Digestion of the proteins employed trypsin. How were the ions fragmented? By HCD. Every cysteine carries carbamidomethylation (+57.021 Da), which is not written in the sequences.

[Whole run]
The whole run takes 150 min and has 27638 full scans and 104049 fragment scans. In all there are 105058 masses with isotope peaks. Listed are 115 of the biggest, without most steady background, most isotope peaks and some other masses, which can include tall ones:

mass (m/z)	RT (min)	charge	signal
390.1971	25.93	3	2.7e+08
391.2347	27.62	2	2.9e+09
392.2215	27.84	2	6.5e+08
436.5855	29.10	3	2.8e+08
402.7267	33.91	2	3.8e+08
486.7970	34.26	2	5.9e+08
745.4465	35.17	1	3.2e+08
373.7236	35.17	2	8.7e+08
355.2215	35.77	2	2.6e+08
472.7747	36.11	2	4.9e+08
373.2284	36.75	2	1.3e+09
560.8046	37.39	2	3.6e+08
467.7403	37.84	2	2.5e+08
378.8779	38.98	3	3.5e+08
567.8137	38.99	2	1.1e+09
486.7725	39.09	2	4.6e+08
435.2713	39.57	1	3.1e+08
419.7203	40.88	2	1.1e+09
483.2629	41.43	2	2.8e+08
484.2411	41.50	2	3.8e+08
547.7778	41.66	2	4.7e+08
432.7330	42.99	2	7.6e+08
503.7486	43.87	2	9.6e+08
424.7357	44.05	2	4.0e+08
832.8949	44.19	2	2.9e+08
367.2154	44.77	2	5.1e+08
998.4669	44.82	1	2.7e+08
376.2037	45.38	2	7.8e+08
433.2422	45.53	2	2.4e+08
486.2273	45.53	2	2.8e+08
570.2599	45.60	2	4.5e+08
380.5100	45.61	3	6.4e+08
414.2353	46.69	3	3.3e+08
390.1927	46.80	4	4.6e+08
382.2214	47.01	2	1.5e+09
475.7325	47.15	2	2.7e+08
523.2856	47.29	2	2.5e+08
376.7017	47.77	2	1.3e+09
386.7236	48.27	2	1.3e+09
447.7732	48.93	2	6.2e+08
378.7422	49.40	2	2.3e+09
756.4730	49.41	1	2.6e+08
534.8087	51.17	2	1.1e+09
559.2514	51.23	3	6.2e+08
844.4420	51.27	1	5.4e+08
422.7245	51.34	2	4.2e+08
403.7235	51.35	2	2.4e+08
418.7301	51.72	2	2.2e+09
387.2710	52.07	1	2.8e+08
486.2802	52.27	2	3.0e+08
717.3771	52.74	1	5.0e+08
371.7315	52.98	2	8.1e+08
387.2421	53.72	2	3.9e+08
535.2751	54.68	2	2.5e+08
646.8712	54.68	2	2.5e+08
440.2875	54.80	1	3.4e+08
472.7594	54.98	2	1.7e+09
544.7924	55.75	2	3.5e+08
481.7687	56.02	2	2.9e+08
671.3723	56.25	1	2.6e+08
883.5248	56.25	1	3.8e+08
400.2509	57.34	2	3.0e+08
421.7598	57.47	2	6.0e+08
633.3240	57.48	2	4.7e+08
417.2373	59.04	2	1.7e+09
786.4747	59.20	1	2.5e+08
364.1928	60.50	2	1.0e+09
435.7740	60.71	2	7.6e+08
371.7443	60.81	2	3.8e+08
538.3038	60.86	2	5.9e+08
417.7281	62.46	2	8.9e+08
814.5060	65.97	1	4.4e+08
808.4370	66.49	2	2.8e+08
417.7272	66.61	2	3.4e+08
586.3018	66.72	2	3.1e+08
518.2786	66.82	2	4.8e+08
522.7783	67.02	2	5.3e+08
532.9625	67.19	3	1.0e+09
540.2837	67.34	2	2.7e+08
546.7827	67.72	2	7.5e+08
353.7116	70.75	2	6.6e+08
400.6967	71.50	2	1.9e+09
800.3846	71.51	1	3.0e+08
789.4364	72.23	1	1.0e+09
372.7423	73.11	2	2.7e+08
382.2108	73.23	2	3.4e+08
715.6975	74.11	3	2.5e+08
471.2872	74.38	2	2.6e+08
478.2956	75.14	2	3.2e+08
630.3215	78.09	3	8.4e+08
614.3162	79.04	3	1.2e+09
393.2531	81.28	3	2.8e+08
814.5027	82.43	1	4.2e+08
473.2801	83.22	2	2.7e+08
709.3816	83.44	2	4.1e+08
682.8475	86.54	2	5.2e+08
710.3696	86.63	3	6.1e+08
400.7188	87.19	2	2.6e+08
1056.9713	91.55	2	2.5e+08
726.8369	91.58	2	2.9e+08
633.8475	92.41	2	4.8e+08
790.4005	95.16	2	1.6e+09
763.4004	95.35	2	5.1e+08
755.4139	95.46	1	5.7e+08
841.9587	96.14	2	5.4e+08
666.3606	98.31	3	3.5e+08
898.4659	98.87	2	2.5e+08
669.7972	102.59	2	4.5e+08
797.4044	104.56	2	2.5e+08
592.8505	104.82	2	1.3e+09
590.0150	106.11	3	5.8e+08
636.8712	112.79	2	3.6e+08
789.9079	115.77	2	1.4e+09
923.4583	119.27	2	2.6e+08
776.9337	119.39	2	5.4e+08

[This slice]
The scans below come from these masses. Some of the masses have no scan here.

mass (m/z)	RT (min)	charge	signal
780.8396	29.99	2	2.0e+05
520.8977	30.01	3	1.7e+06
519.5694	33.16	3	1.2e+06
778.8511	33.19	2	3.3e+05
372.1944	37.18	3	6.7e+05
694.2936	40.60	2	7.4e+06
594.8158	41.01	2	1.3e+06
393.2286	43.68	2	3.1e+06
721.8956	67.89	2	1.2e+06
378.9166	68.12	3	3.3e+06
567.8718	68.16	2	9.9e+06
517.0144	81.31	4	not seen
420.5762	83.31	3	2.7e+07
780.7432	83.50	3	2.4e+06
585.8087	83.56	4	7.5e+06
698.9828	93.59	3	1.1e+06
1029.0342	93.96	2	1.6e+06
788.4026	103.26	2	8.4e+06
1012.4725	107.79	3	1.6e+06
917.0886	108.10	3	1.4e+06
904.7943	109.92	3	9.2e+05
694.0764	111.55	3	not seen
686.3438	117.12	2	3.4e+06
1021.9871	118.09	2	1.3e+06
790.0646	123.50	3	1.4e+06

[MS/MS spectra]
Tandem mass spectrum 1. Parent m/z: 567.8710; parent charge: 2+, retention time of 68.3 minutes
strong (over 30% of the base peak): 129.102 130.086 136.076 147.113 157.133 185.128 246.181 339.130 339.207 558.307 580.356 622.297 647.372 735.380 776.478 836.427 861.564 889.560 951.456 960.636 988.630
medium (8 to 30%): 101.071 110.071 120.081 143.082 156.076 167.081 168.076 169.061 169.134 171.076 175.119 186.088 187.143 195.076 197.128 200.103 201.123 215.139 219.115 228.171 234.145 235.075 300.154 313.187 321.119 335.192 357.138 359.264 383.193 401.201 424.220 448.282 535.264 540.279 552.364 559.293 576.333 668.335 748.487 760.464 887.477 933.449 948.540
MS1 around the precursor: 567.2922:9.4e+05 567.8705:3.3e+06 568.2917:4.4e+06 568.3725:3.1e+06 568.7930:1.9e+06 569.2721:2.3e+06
Call: RIPNVPVIVK
P(correct): 99%
Peak annotations:
ion	m/z
b7	776.478
y1	147.113
b8	889.560
y1-H2O	129.102
y2	246.181
b5	580.356
b6++	339.207
a8	861.564
y1-NH3	130.086
b9	988.630
a9	960.636
a7	748.487
y2-H2O	228.171
a5	552.364
y3	359.264

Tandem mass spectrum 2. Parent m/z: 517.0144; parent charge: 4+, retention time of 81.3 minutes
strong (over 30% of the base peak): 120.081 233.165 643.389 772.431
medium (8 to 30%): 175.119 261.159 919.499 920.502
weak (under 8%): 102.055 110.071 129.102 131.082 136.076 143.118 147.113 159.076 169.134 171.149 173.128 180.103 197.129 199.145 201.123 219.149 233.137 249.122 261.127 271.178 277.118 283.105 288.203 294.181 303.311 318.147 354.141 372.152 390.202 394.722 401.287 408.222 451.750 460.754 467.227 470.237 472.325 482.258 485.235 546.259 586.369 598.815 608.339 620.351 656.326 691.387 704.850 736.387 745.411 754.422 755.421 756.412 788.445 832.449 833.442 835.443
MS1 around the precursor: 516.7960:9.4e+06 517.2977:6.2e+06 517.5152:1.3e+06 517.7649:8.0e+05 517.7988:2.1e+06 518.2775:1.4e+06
Call: KEEAAPKPPSSAVFSMFGGK
P(correct): 60%
Other candidates: something else 40%
Peak annotations:
ion	m/z
Imm-F	120.081
y3	261.159
b7	754.422
y13++	656.326
y1-H2O	129.102
y1	147.113
y3++	131.082
b8-H2O	833.442
Imm-E	102.055
y4	408.222
b7-H2O	736.387

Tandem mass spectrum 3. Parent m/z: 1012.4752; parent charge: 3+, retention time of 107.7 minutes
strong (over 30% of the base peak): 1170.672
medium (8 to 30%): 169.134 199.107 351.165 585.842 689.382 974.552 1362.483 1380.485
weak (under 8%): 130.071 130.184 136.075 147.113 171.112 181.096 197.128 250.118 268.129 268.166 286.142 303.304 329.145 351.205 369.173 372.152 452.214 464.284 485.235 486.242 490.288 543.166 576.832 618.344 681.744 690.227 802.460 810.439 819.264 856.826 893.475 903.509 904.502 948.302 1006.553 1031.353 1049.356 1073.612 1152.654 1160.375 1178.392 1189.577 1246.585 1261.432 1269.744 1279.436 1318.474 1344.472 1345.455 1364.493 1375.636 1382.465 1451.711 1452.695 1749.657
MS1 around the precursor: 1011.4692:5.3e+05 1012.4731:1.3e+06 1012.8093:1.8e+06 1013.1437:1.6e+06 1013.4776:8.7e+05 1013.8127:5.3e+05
Call: GSGEDDEEETETTPTSTVPVATIAQETLK
P(correct): 99%
Peak annotations:
ion	m/z
y11	1170.672
y9	974.552
b13-H2O	1362.483
y11++	585.842
b13	1380.485
y6	689.382
internal VP-CO	169.134
internal TP	199.107
internal VP	197.128
y8	903.509
internal VA	171.112
y5	618.344
b9	948.302
internal PVA	268.166
b12	1279.436
y7	802.460
b12-H2O	1261.432
b11	1178.392
y10	1073.612
y11-H2O	1152.654
internal PTS-H2O	268.129
b8	819.264
b11-H2O	1160.375
y12	1269.744
y4	490.288
y1	147.113
b10-H2O	1031.353
y11-H2O++	576.832
b7	690.227
b6-H2O	543.166
internal AQE	329.145
b10	1049.356
internal TP-H2O	181.096
internal PTS	286.142

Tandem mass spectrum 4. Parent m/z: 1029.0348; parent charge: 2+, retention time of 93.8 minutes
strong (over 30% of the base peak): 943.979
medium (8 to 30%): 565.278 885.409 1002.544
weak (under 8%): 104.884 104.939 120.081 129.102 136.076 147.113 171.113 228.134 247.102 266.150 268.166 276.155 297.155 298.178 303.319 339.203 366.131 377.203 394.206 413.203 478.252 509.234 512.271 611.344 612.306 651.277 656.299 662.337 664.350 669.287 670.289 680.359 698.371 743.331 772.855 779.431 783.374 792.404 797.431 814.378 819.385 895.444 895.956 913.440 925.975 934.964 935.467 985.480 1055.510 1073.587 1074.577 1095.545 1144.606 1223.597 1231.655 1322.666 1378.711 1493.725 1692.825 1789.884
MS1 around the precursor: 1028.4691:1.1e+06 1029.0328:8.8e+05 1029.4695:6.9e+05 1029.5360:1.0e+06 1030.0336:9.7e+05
Call: GLPPAQDFSAAPIQVSTTEK
P(correct): 99%
Peak annotations:
ion	m/z
y18++	943.979
y9	1002.544
y5	565.278
internal PPAQD	509.234
y18-NH3++	935.467
internal PPAQ	394.206
y12	1231.655
y18-H2O++	934.964
internal PPA	266.150
y11	1144.606
y6	664.350
y13	1378.711
y10	1073.587
y14	1493.725
y3	377.203
y4	478.252
y1	147.113
y17	1789.884
internal PIQ	339.203
internal PPAQDF	656.299
Imm-F	120.081
b3	268.166
y16	1692.825
b2	171.113
y17++	895.444
internal QV	228.134
y7	792.404
b9	913.440
b11	1055.510
internal PAQ	297.155
y1-H2O	129.102
y2	276.155

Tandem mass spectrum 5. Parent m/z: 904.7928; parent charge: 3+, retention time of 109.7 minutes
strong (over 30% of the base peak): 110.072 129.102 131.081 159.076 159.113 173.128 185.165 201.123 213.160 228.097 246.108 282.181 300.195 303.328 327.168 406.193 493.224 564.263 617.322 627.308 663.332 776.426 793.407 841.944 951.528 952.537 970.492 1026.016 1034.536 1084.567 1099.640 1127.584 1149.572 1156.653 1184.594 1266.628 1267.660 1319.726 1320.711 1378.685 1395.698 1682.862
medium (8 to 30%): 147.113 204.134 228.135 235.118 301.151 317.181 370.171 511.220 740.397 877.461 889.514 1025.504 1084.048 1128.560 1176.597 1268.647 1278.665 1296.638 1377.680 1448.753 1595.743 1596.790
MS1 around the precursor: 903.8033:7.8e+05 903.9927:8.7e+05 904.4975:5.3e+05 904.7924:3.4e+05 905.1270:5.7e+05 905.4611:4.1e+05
Call: SASVNSVQWAPHEYGPLLLVASSDGK
P(correct): 99%
Peak annotations:
ion	m/z
b3-H2O	228.097
b2	159.076
y16++	841.944
y16	1682.862
y12	1156.653
y19-NH3++	1026.016
internal LV-CO	185.165
y22++	1184.594
a2	131.081
b3	246.108
y6	564.263
b4-H2O	327.168
y5	493.224
internal LV	213.160
y15++	793.407
y7	663.332
y13	1319.726
y19++	1034.536
y18++	970.492
Imm-H	110.072
y21++	1127.584
y8	776.426
y11	1099.640
y1-H2O	129.102
b7-H2O	627.308
y4	406.193
y17++	877.461
y24-H2O++	1268.647
y2	204.134
y3-H2O	301.151
y14	1448.753
internal PH	235.118
y20++	1084.048
b19++	1025.504
internal VQ	228.135
y9	889.514
y1	147.113
b15-H2O	1595.743

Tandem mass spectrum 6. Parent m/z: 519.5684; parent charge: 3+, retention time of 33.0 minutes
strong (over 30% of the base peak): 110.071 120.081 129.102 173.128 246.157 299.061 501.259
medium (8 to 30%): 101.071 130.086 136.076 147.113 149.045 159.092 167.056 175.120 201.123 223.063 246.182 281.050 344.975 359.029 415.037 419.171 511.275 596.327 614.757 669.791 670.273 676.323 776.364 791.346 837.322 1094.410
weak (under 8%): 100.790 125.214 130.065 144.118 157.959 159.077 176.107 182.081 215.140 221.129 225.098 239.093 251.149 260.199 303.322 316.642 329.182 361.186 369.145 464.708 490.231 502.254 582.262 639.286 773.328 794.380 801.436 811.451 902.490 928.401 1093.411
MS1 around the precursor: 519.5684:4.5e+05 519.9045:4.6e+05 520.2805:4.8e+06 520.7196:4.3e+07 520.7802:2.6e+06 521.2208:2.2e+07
Call: SIQNGEHDSVEDAR
P(correct): 99%
Peak annotations:
ion	m/z
a2	173.128
Imm-H	110.071
y2	246.157
y12-NH3++	670.273
b2	201.123
y12-H2O++	669.791
Imm-Q	101.071
y1	175.120
y11++	614.757
y7	791.346
y6	676.323
y7-H2O	773.328
b3	329.182
y8++	464.708
y4	490.231
y8	928.401
y3	361.186

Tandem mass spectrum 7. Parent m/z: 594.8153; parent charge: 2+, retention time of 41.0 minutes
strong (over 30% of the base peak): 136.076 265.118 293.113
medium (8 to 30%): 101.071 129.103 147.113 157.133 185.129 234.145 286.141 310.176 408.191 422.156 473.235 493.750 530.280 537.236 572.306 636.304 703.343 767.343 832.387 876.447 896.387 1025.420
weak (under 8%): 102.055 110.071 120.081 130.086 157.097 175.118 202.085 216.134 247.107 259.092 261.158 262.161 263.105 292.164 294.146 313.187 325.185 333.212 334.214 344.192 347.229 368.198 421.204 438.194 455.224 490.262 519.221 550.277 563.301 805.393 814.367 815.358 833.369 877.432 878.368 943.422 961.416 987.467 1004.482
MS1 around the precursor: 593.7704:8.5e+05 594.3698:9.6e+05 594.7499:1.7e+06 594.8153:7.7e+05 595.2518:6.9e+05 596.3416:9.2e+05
Call: ALQANQTDISK
P(correct): 99%
Peak annotations:
ion	m/z
y1-H2O	129.103
a2	157.133
y2	234.145
y1	147.113
y8	876.447
Imm-Q	101.071
y9-H2O++	493.750
b2	185.129
y9-NH3	987.467
y1-NH3	130.086
y5	563.301
b3	313.187
y2-H2O	216.134
y3	347.229

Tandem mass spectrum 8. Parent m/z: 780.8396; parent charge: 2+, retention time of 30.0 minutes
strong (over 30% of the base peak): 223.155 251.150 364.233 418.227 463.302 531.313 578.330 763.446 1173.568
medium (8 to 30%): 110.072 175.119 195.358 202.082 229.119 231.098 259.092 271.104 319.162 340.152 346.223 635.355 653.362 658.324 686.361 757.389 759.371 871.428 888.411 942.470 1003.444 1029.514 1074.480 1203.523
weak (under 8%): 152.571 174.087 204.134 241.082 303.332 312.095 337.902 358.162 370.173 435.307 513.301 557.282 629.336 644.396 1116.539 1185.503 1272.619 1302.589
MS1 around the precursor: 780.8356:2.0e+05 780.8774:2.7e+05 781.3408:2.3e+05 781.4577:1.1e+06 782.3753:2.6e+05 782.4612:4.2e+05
Call: EEVEADETTSSAHR
P(correct): 99%
Peak annotations:
ion	m/z
y10	1074.480
y9	1003.444
b2	259.092
y11	1203.523
y8	888.411
Imm-H	110.072
y1	175.119
y6	658.324
b3-H2O	340.152
y7	759.371
a2	231.098
y5	557.282
y11-H2O	1185.503
b2-H2O	241.082
b3	358.162
y12	1302.589
Probable co-eluting peptide: NSSVGSSANAGPTQQR, 2+, precursor 780.87. Ions: b2 202.082, y5 629.336, y6 686.361, y7 757.389, y9 942.470, y11 1116.539, y13 1272.619

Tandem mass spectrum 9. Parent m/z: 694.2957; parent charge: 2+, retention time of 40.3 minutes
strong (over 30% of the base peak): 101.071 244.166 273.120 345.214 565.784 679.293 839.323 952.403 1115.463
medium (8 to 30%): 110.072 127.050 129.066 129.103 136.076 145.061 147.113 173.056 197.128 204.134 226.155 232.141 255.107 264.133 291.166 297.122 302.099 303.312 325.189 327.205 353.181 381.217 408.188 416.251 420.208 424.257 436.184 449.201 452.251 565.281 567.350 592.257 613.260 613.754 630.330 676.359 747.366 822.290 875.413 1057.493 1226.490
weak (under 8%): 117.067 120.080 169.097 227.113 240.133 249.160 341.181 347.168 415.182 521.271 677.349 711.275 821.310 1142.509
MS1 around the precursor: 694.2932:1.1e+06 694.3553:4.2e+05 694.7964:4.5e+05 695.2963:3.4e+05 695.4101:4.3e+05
Call: GSQYLCSGDESGK
P(correct): 99%
Peak annotations:
ion	m/z
y8	839.323
Imm-Q	101.071
y9	952.403
y7	679.293
y10	1115.463
b3	273.120
y1-H2O	129.103
b3-H2O	255.107
y6	592.257
y3	291.166
y1	147.113
b4	436.184
internal GDE	302.099
b2	145.061
y4	420.208
Imm-Y	136.076
a4	408.188
y11-H2O++	613.260
b2-H2O	127.050
y2	204.134
y11-NH3++	613.754
y11-NH3	1226.490
y8-NH3	822.290
internal GD	173.056
y8-H2O	821.310
a2	117.067

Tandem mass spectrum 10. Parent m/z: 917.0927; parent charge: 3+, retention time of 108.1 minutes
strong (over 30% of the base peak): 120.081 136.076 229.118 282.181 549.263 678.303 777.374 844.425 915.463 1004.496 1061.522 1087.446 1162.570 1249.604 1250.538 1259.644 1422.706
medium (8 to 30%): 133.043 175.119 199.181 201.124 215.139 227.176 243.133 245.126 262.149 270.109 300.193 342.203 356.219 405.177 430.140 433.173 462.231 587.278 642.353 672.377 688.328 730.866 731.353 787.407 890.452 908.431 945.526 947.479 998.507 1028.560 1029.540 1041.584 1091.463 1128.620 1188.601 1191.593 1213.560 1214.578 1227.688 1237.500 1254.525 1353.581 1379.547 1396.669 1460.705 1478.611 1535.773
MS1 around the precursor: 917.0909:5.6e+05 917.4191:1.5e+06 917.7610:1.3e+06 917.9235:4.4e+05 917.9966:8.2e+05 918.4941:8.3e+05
Call: EVIQNYGDDGYVFSTGGGIVESAESR
P(correct): 99%
Peak annotations:
ion	m/z
y7	777.374
y11	1061.522
Imm-Y	136.076
Imm-F	120.081
y6	678.303
y10	1004.496
y5	549.263
y13	1249.604
y12	1162.570
b2	229.118
b11	1254.525
y9	947.479
y14	1396.669
y2	262.149
a2	201.124
y1	175.119
y8	890.452
b10	1091.463
b11-NH3	1237.500
y4	462.231
b3	342.203
y2-NH3	245.126
Probable co-eluting peptide: VSLLYANETENDILLK, 2+, precursor 917.99. Ions: b3 300.193, y8 945.526, y11 1259.644, y12 1422.706

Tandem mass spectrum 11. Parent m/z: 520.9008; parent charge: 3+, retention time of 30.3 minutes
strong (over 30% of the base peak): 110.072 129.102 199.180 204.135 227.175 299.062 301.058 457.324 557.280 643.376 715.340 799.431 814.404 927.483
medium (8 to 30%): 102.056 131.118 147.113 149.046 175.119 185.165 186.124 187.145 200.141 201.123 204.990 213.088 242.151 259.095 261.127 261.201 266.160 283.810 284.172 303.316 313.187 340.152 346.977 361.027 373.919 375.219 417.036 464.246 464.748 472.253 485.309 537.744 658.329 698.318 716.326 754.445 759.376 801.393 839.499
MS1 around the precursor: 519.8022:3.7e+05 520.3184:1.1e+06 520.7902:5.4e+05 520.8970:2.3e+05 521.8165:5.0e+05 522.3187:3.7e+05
Same neutral mass as scan 8, at another charge and at about the same time. Recurring here: that scan's b2, y1, y5, y6 and y7.
Call: EEVEADETTSSAHR
P(correct): 99%
Peak annotations:
ion	m/z
y5	557.280
Imm-H	110.072
y7	759.376
y6	658.329
y1	175.119
a1	102.056
y10++	537.744
b2	259.095
y13++	716.326
b3-H2O	340.152

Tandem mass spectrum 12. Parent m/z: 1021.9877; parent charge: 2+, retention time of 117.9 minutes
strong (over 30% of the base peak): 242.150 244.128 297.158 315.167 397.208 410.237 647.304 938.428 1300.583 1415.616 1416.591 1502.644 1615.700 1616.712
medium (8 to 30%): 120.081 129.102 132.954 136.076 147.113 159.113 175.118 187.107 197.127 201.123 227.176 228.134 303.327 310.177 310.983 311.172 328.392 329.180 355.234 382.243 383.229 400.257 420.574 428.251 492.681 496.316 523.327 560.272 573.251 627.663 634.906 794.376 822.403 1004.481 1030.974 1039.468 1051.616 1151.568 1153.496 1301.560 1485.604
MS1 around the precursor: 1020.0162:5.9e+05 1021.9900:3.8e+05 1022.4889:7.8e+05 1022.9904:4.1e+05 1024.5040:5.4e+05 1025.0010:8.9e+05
Call: SVGALLSDFNTGSFSYSYK
P(correct): 99%
Peak annotations:
ion	m/z
y13	1502.644
b4	315.167
b4-H2O	297.158
b3	244.128
b5-H2O	410.237
y12	1415.616
y11	1300.583
internal GAL	242.150
y5	647.304
y8	938.428
y3	397.208
y1	147.113
b5	428.251
a2	159.113
y9	1039.468
a5	400.257
b2	187.107
y4	560.272
y6	794.376
y13-NH3	1485.604
Imm-Y	136.076
internal VGA	228.134
internal LL	227.176
internal LS	201.123
b6-H2O	523.327
y1-H2O	129.102
y2	310.177
Imm-F	120.081
internal GALL	355.234

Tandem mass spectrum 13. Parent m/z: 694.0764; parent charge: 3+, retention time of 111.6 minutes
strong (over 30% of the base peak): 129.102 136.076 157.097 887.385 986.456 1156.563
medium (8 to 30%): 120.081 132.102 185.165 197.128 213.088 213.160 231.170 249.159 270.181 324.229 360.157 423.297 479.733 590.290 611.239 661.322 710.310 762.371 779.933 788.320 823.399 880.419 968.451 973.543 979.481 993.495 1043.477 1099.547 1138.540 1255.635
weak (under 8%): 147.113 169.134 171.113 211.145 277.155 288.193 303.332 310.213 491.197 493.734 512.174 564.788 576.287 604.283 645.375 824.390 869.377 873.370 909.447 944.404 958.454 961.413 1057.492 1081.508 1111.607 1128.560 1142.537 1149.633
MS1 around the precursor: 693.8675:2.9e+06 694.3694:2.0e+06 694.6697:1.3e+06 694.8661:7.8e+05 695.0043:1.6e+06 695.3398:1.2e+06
Call: VPLIVPVVNPEHLDIVAQK
P(correct): 65%
Other candidates: something else 35%
Peak annotations:
ion	m/z
y1-H2O	129.102
y14++	779.933
b2	197.128
b4	423.297
y1	147.113
a2	169.134
y10	1149.633
b3	310.213

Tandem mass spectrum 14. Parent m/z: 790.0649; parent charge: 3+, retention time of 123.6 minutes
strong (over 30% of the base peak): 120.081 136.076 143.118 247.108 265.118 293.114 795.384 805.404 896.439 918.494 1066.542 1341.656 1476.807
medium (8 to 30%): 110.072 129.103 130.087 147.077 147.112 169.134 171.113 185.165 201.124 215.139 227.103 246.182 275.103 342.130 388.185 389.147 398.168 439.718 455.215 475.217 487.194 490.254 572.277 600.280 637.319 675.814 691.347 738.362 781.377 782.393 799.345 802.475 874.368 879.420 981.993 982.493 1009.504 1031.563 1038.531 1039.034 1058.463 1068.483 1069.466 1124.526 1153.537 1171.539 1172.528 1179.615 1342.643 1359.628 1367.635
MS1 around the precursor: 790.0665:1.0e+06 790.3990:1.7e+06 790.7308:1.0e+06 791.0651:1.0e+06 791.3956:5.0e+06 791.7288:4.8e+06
Call: EYLSDFHPSILGLTGTFDEVK
P(correct): 99%
Peak annotations:
ion	m/z
a2	265.118
y8	896.439
Imm-Y	136.076
y7	795.384
y10	1066.542
internal LG-CO	143.118
y14	1476.807
Imm-F	120.081
b2	293.114
b12-H2O	1341.656
internal LS	201.124
y1	147.112
Imm-H	110.072
b10-H2O	1171.539
b7-H2O	874.368
y19++ isotope	1039.034
internal LG	171.113
y18++ isotope	982.493
y1-H2O	129.103
y9	1009.504
y11	1179.615
b9-H2O	1058.463
y5	637.319
y1-NH3	130.087
y6	738.362
y18++	981.993
y4	490.254
y2	246.182
b3-H2O	388.185
internal SDFH	487.194
b2-H2O	275.103
y19++	1038.531
internal LT	215.139
y8-H2O++	439.718
b4-H2O	475.217
y8-NH3	879.420

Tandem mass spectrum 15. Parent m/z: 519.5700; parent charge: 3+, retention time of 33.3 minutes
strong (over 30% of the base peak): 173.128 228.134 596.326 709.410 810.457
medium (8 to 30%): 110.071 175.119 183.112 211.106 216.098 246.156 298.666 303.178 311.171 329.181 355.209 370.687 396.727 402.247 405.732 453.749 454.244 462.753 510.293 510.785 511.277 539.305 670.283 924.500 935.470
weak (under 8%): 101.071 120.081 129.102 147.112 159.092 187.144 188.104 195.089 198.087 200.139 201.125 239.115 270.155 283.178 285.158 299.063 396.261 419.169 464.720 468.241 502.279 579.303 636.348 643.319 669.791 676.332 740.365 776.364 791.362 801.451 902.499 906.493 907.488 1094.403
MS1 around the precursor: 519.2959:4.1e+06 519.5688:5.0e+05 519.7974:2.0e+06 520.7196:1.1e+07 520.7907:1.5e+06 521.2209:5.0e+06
The same precursor as scan 6 and at about the same time. The peaks in common include scan 6's b2, b3, y1, y2, y6 and y7.
Call: SIQNGEHDSVEDAR
P(correct): 90%
Peak annotations:
ion	m/z
a2	173.128
b3	329.181
Imm-H	110.071
b3-H2O	311.171
y1	175.119
y2	246.156
y12-NH3++	670.283
b2-H2O	183.112
y6	676.332
y12-H2O++	669.791
b2	201.125
y7	791.362
Imm-Q	101.071

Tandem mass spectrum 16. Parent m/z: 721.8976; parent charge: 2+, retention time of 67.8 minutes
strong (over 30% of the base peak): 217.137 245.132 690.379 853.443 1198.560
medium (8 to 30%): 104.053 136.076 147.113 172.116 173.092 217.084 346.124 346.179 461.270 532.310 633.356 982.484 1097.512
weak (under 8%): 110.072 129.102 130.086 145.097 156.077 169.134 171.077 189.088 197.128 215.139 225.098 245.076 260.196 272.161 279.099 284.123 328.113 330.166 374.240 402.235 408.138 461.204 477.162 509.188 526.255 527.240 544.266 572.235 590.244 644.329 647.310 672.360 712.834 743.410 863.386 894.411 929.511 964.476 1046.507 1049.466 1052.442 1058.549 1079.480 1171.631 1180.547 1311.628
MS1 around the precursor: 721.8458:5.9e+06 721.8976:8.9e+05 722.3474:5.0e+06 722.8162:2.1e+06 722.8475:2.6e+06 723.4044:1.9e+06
Call: TAVIESVVNQPTGK
P(correct): 90%
Peak annotations:
ion	m/z
y1	147.113
b2	173.092
b3	272.161
y4	402.235
y10	1058.549
y9	929.511
y1-H2O	129.102
y1-NH3	130.086
y7	743.410
y11	1171.631
a2	145.097

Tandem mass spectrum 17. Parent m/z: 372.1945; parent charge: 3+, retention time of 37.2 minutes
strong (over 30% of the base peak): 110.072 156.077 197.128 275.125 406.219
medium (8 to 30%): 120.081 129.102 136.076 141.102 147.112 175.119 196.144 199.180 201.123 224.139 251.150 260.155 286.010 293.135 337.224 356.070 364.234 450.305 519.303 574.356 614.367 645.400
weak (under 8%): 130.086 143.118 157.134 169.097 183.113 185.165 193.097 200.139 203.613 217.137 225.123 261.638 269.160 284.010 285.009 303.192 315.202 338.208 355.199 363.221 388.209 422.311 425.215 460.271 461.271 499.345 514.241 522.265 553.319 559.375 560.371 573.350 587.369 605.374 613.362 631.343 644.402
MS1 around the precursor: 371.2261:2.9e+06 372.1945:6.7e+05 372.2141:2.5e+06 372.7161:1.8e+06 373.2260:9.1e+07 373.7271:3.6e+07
Call: unidentified

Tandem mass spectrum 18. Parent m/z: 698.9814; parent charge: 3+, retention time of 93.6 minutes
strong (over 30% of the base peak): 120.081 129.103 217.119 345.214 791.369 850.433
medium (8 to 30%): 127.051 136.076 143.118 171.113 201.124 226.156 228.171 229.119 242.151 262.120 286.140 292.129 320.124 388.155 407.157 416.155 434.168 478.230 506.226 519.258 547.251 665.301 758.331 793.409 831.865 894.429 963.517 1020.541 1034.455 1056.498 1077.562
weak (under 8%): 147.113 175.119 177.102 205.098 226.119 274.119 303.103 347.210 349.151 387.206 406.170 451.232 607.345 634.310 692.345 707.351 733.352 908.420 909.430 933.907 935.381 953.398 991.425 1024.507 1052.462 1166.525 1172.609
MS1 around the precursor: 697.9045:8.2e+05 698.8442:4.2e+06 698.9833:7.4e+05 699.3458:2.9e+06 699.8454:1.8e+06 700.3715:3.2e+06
Call: IDGFFADYSCKPQDFER
P(correct): 99%
Peak annotations:
ion	m/z
Imm-F	120.081
y6	791.369
a2	201.124
Imm-Y	136.076
b2	229.119
internal DGF	320.124
y13++	831.865
y10++	665.301
y12++	758.331
b3	286.140
y1	175.119
y9	1166.525
y3	451.232
y16++	991.425
y3++	226.119
y15++	933.907

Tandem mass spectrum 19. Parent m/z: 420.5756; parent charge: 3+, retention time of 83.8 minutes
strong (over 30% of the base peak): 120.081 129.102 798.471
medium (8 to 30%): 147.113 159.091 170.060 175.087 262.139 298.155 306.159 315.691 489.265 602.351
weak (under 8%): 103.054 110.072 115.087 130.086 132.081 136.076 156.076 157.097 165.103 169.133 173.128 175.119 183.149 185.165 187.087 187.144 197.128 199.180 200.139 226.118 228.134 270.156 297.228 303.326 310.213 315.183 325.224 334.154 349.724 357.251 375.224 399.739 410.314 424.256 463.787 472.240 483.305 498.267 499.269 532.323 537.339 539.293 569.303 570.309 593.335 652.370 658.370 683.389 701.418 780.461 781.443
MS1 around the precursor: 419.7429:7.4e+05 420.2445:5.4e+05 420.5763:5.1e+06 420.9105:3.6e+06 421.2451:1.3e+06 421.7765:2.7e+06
Call: FWKPVLNLDK
P(correct): 99%
Peak annotations:
ion	m/z
Imm-F	120.081
y7	798.471
y1-H2O	129.102
y4	489.265
y2	262.139
y5	602.351
Imm-W	159.091
y1	147.113
a2	306.159
internal LN	228.134
y3	375.224
y1-NH3	130.086
b2	334.154
y8++	463.787
y4-NH3	472.240
internal WK	315.183
internal PVLNLD	652.370
internal PV-CO	169.133
y7++	399.739
internal PV	197.128
internal LN-CO	200.139
internal PVLN	424.256
internal PVLNL	537.339
y6	701.418
b5	658.370
internal KPV	325.224
y7-H2O	780.461
y7-NH3	781.443
internal PVL	310.213

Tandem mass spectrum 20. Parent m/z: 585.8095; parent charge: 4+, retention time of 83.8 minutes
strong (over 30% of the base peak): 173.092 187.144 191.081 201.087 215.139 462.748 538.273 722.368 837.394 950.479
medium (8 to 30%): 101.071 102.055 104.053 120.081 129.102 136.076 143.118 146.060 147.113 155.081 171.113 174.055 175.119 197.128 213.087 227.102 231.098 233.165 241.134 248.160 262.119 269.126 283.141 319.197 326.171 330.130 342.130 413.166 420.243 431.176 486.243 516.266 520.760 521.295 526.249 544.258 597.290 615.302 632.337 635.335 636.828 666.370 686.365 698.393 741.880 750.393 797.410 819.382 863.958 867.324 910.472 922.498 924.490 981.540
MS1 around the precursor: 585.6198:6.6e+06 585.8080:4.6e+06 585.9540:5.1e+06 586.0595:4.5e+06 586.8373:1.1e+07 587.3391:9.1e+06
Call: TLSGSPANLQVYQAIMKPHER
P(correct): 99%
Peak annotations:
ion	m/z
a2	187.144
b2	215.139
y4	538.273
Imm-E	102.055
y11++	686.365
y6	797.410
Imm-Y	136.076
y12++	750.393
y8	981.540
y10++	636.828
b2-H2O	197.128
Imm-Q	101.071
y16+++	632.337
Imm-M	104.053
y5	666.370
y12-NH3++	741.880
internal PAN	283.141
y14++	863.958
y1	175.119

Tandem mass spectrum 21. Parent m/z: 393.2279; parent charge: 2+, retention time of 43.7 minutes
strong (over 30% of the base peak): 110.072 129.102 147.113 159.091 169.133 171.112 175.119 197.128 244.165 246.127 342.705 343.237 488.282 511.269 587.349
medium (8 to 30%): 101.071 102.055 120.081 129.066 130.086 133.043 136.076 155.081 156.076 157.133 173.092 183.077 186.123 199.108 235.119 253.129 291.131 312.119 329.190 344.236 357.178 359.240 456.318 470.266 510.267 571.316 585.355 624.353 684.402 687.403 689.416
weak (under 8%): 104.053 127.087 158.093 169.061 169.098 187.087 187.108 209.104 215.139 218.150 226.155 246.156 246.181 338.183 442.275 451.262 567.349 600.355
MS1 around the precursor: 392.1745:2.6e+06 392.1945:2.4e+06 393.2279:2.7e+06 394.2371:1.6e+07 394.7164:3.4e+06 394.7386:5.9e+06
Call: TPVELAR
P(correct): 99%
Peak annotations:
ion	m/z
y5	587.349
y4	488.282
y6++	342.705
a2	171.112
y1	175.119
y6	684.402
y3	359.240
Imm-E	102.055
b2	199.108
y4-H2O	470.266
y2	246.156
y1-NH3	158.093

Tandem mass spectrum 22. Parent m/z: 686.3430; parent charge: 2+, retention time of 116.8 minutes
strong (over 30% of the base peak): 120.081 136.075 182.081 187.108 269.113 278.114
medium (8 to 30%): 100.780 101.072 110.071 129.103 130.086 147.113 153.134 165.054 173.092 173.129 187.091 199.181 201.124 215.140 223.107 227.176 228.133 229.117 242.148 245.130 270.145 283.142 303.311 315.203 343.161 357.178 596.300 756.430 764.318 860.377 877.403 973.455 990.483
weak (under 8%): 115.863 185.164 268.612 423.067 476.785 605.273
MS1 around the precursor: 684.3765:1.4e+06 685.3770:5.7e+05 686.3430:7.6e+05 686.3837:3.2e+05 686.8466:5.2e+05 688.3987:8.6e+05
Call: YNVTGNDLLISY
P(correct): 99%
Peak annotations:
ion	m/z
y2	269.113
y1	182.081
Imm-Y	136.075
b2	278.114
internal VT	201.124
b8-NH3	860.377
b7	764.318
b8	877.403
internal NDL	343.161
internal LL	227.176
b9	990.483
b9-NH3	973.455
internal VT-CO	173.129
internal LL-CO	199.181
internal DL	229.117

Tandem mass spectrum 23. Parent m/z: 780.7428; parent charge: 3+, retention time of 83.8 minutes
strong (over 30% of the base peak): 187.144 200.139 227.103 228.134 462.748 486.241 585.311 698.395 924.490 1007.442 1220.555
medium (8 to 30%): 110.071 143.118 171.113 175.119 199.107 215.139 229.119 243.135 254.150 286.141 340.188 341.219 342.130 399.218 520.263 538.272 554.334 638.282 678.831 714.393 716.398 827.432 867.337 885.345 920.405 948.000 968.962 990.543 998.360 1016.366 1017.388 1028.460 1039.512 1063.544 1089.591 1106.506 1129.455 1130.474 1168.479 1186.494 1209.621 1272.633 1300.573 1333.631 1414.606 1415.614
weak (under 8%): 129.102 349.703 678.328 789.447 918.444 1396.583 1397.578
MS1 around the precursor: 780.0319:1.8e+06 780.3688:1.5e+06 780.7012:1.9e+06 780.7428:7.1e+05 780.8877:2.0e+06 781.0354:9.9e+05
Same neutral mass as scan 20, in a different charge state and at about the same time. Shared peaks include that scan's b2, y1 and y4.
Call: TLSGSPANLQVYQAIMKPHER
P(correct): 70%
Other candidates: something else 30%
Peak annotations:
ion	m/z
a2	187.144
b2	215.139
y16++	948.000
y19++	1063.544
y4-H2O	520.263
y4	538.272
Imm-H	110.071
y1	175.119

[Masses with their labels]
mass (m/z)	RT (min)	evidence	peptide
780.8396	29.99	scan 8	EEVEADETTSSAHR
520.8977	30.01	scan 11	EEVEADETTSSAHR
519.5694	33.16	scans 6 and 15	SIQNGEHDSVEDAR
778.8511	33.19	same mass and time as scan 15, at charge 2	SIQNGEHDSVEDAR
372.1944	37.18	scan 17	unlabelled
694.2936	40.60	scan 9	GSQYLCSGDESGK
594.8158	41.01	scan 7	ALQANQTDISK
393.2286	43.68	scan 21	TPVELAR
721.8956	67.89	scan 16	TAVIESVVNQPTGK
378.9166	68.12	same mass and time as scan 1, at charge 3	RIPNVPVIVK
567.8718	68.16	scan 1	RIPNVPVIVK
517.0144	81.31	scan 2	KEEAAPKPPSSAVFSMFGGK (uncertain)
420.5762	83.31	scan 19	FWKPVLNLDK
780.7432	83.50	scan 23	TLSGSPANLQVYQAIMKPHER (uncertain)
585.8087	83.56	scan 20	TLSGSPANLQVYQAIMKPHER
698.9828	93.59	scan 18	IDGFFADYSCKPQDFER
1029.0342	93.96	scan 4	GLPPAQDFSAAPIQVSTTEK
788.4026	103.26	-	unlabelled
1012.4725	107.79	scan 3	GSGEDDEEETETTPTSTVPVATIAQETLK
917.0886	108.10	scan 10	EVIQNYGDDGYVFSTGGGIVESAESR
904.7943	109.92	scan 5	SASVNSVQWAPHEYGPLLLVASSDGK
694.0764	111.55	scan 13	VPLIVPVVNPEHLDIVAQK (uncertain)
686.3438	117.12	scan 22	YNVTGNDLLISY
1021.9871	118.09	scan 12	SVGALLSDFNTGSFSYSYK
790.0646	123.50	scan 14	EYLSDFHPSILGLTGTFDEVK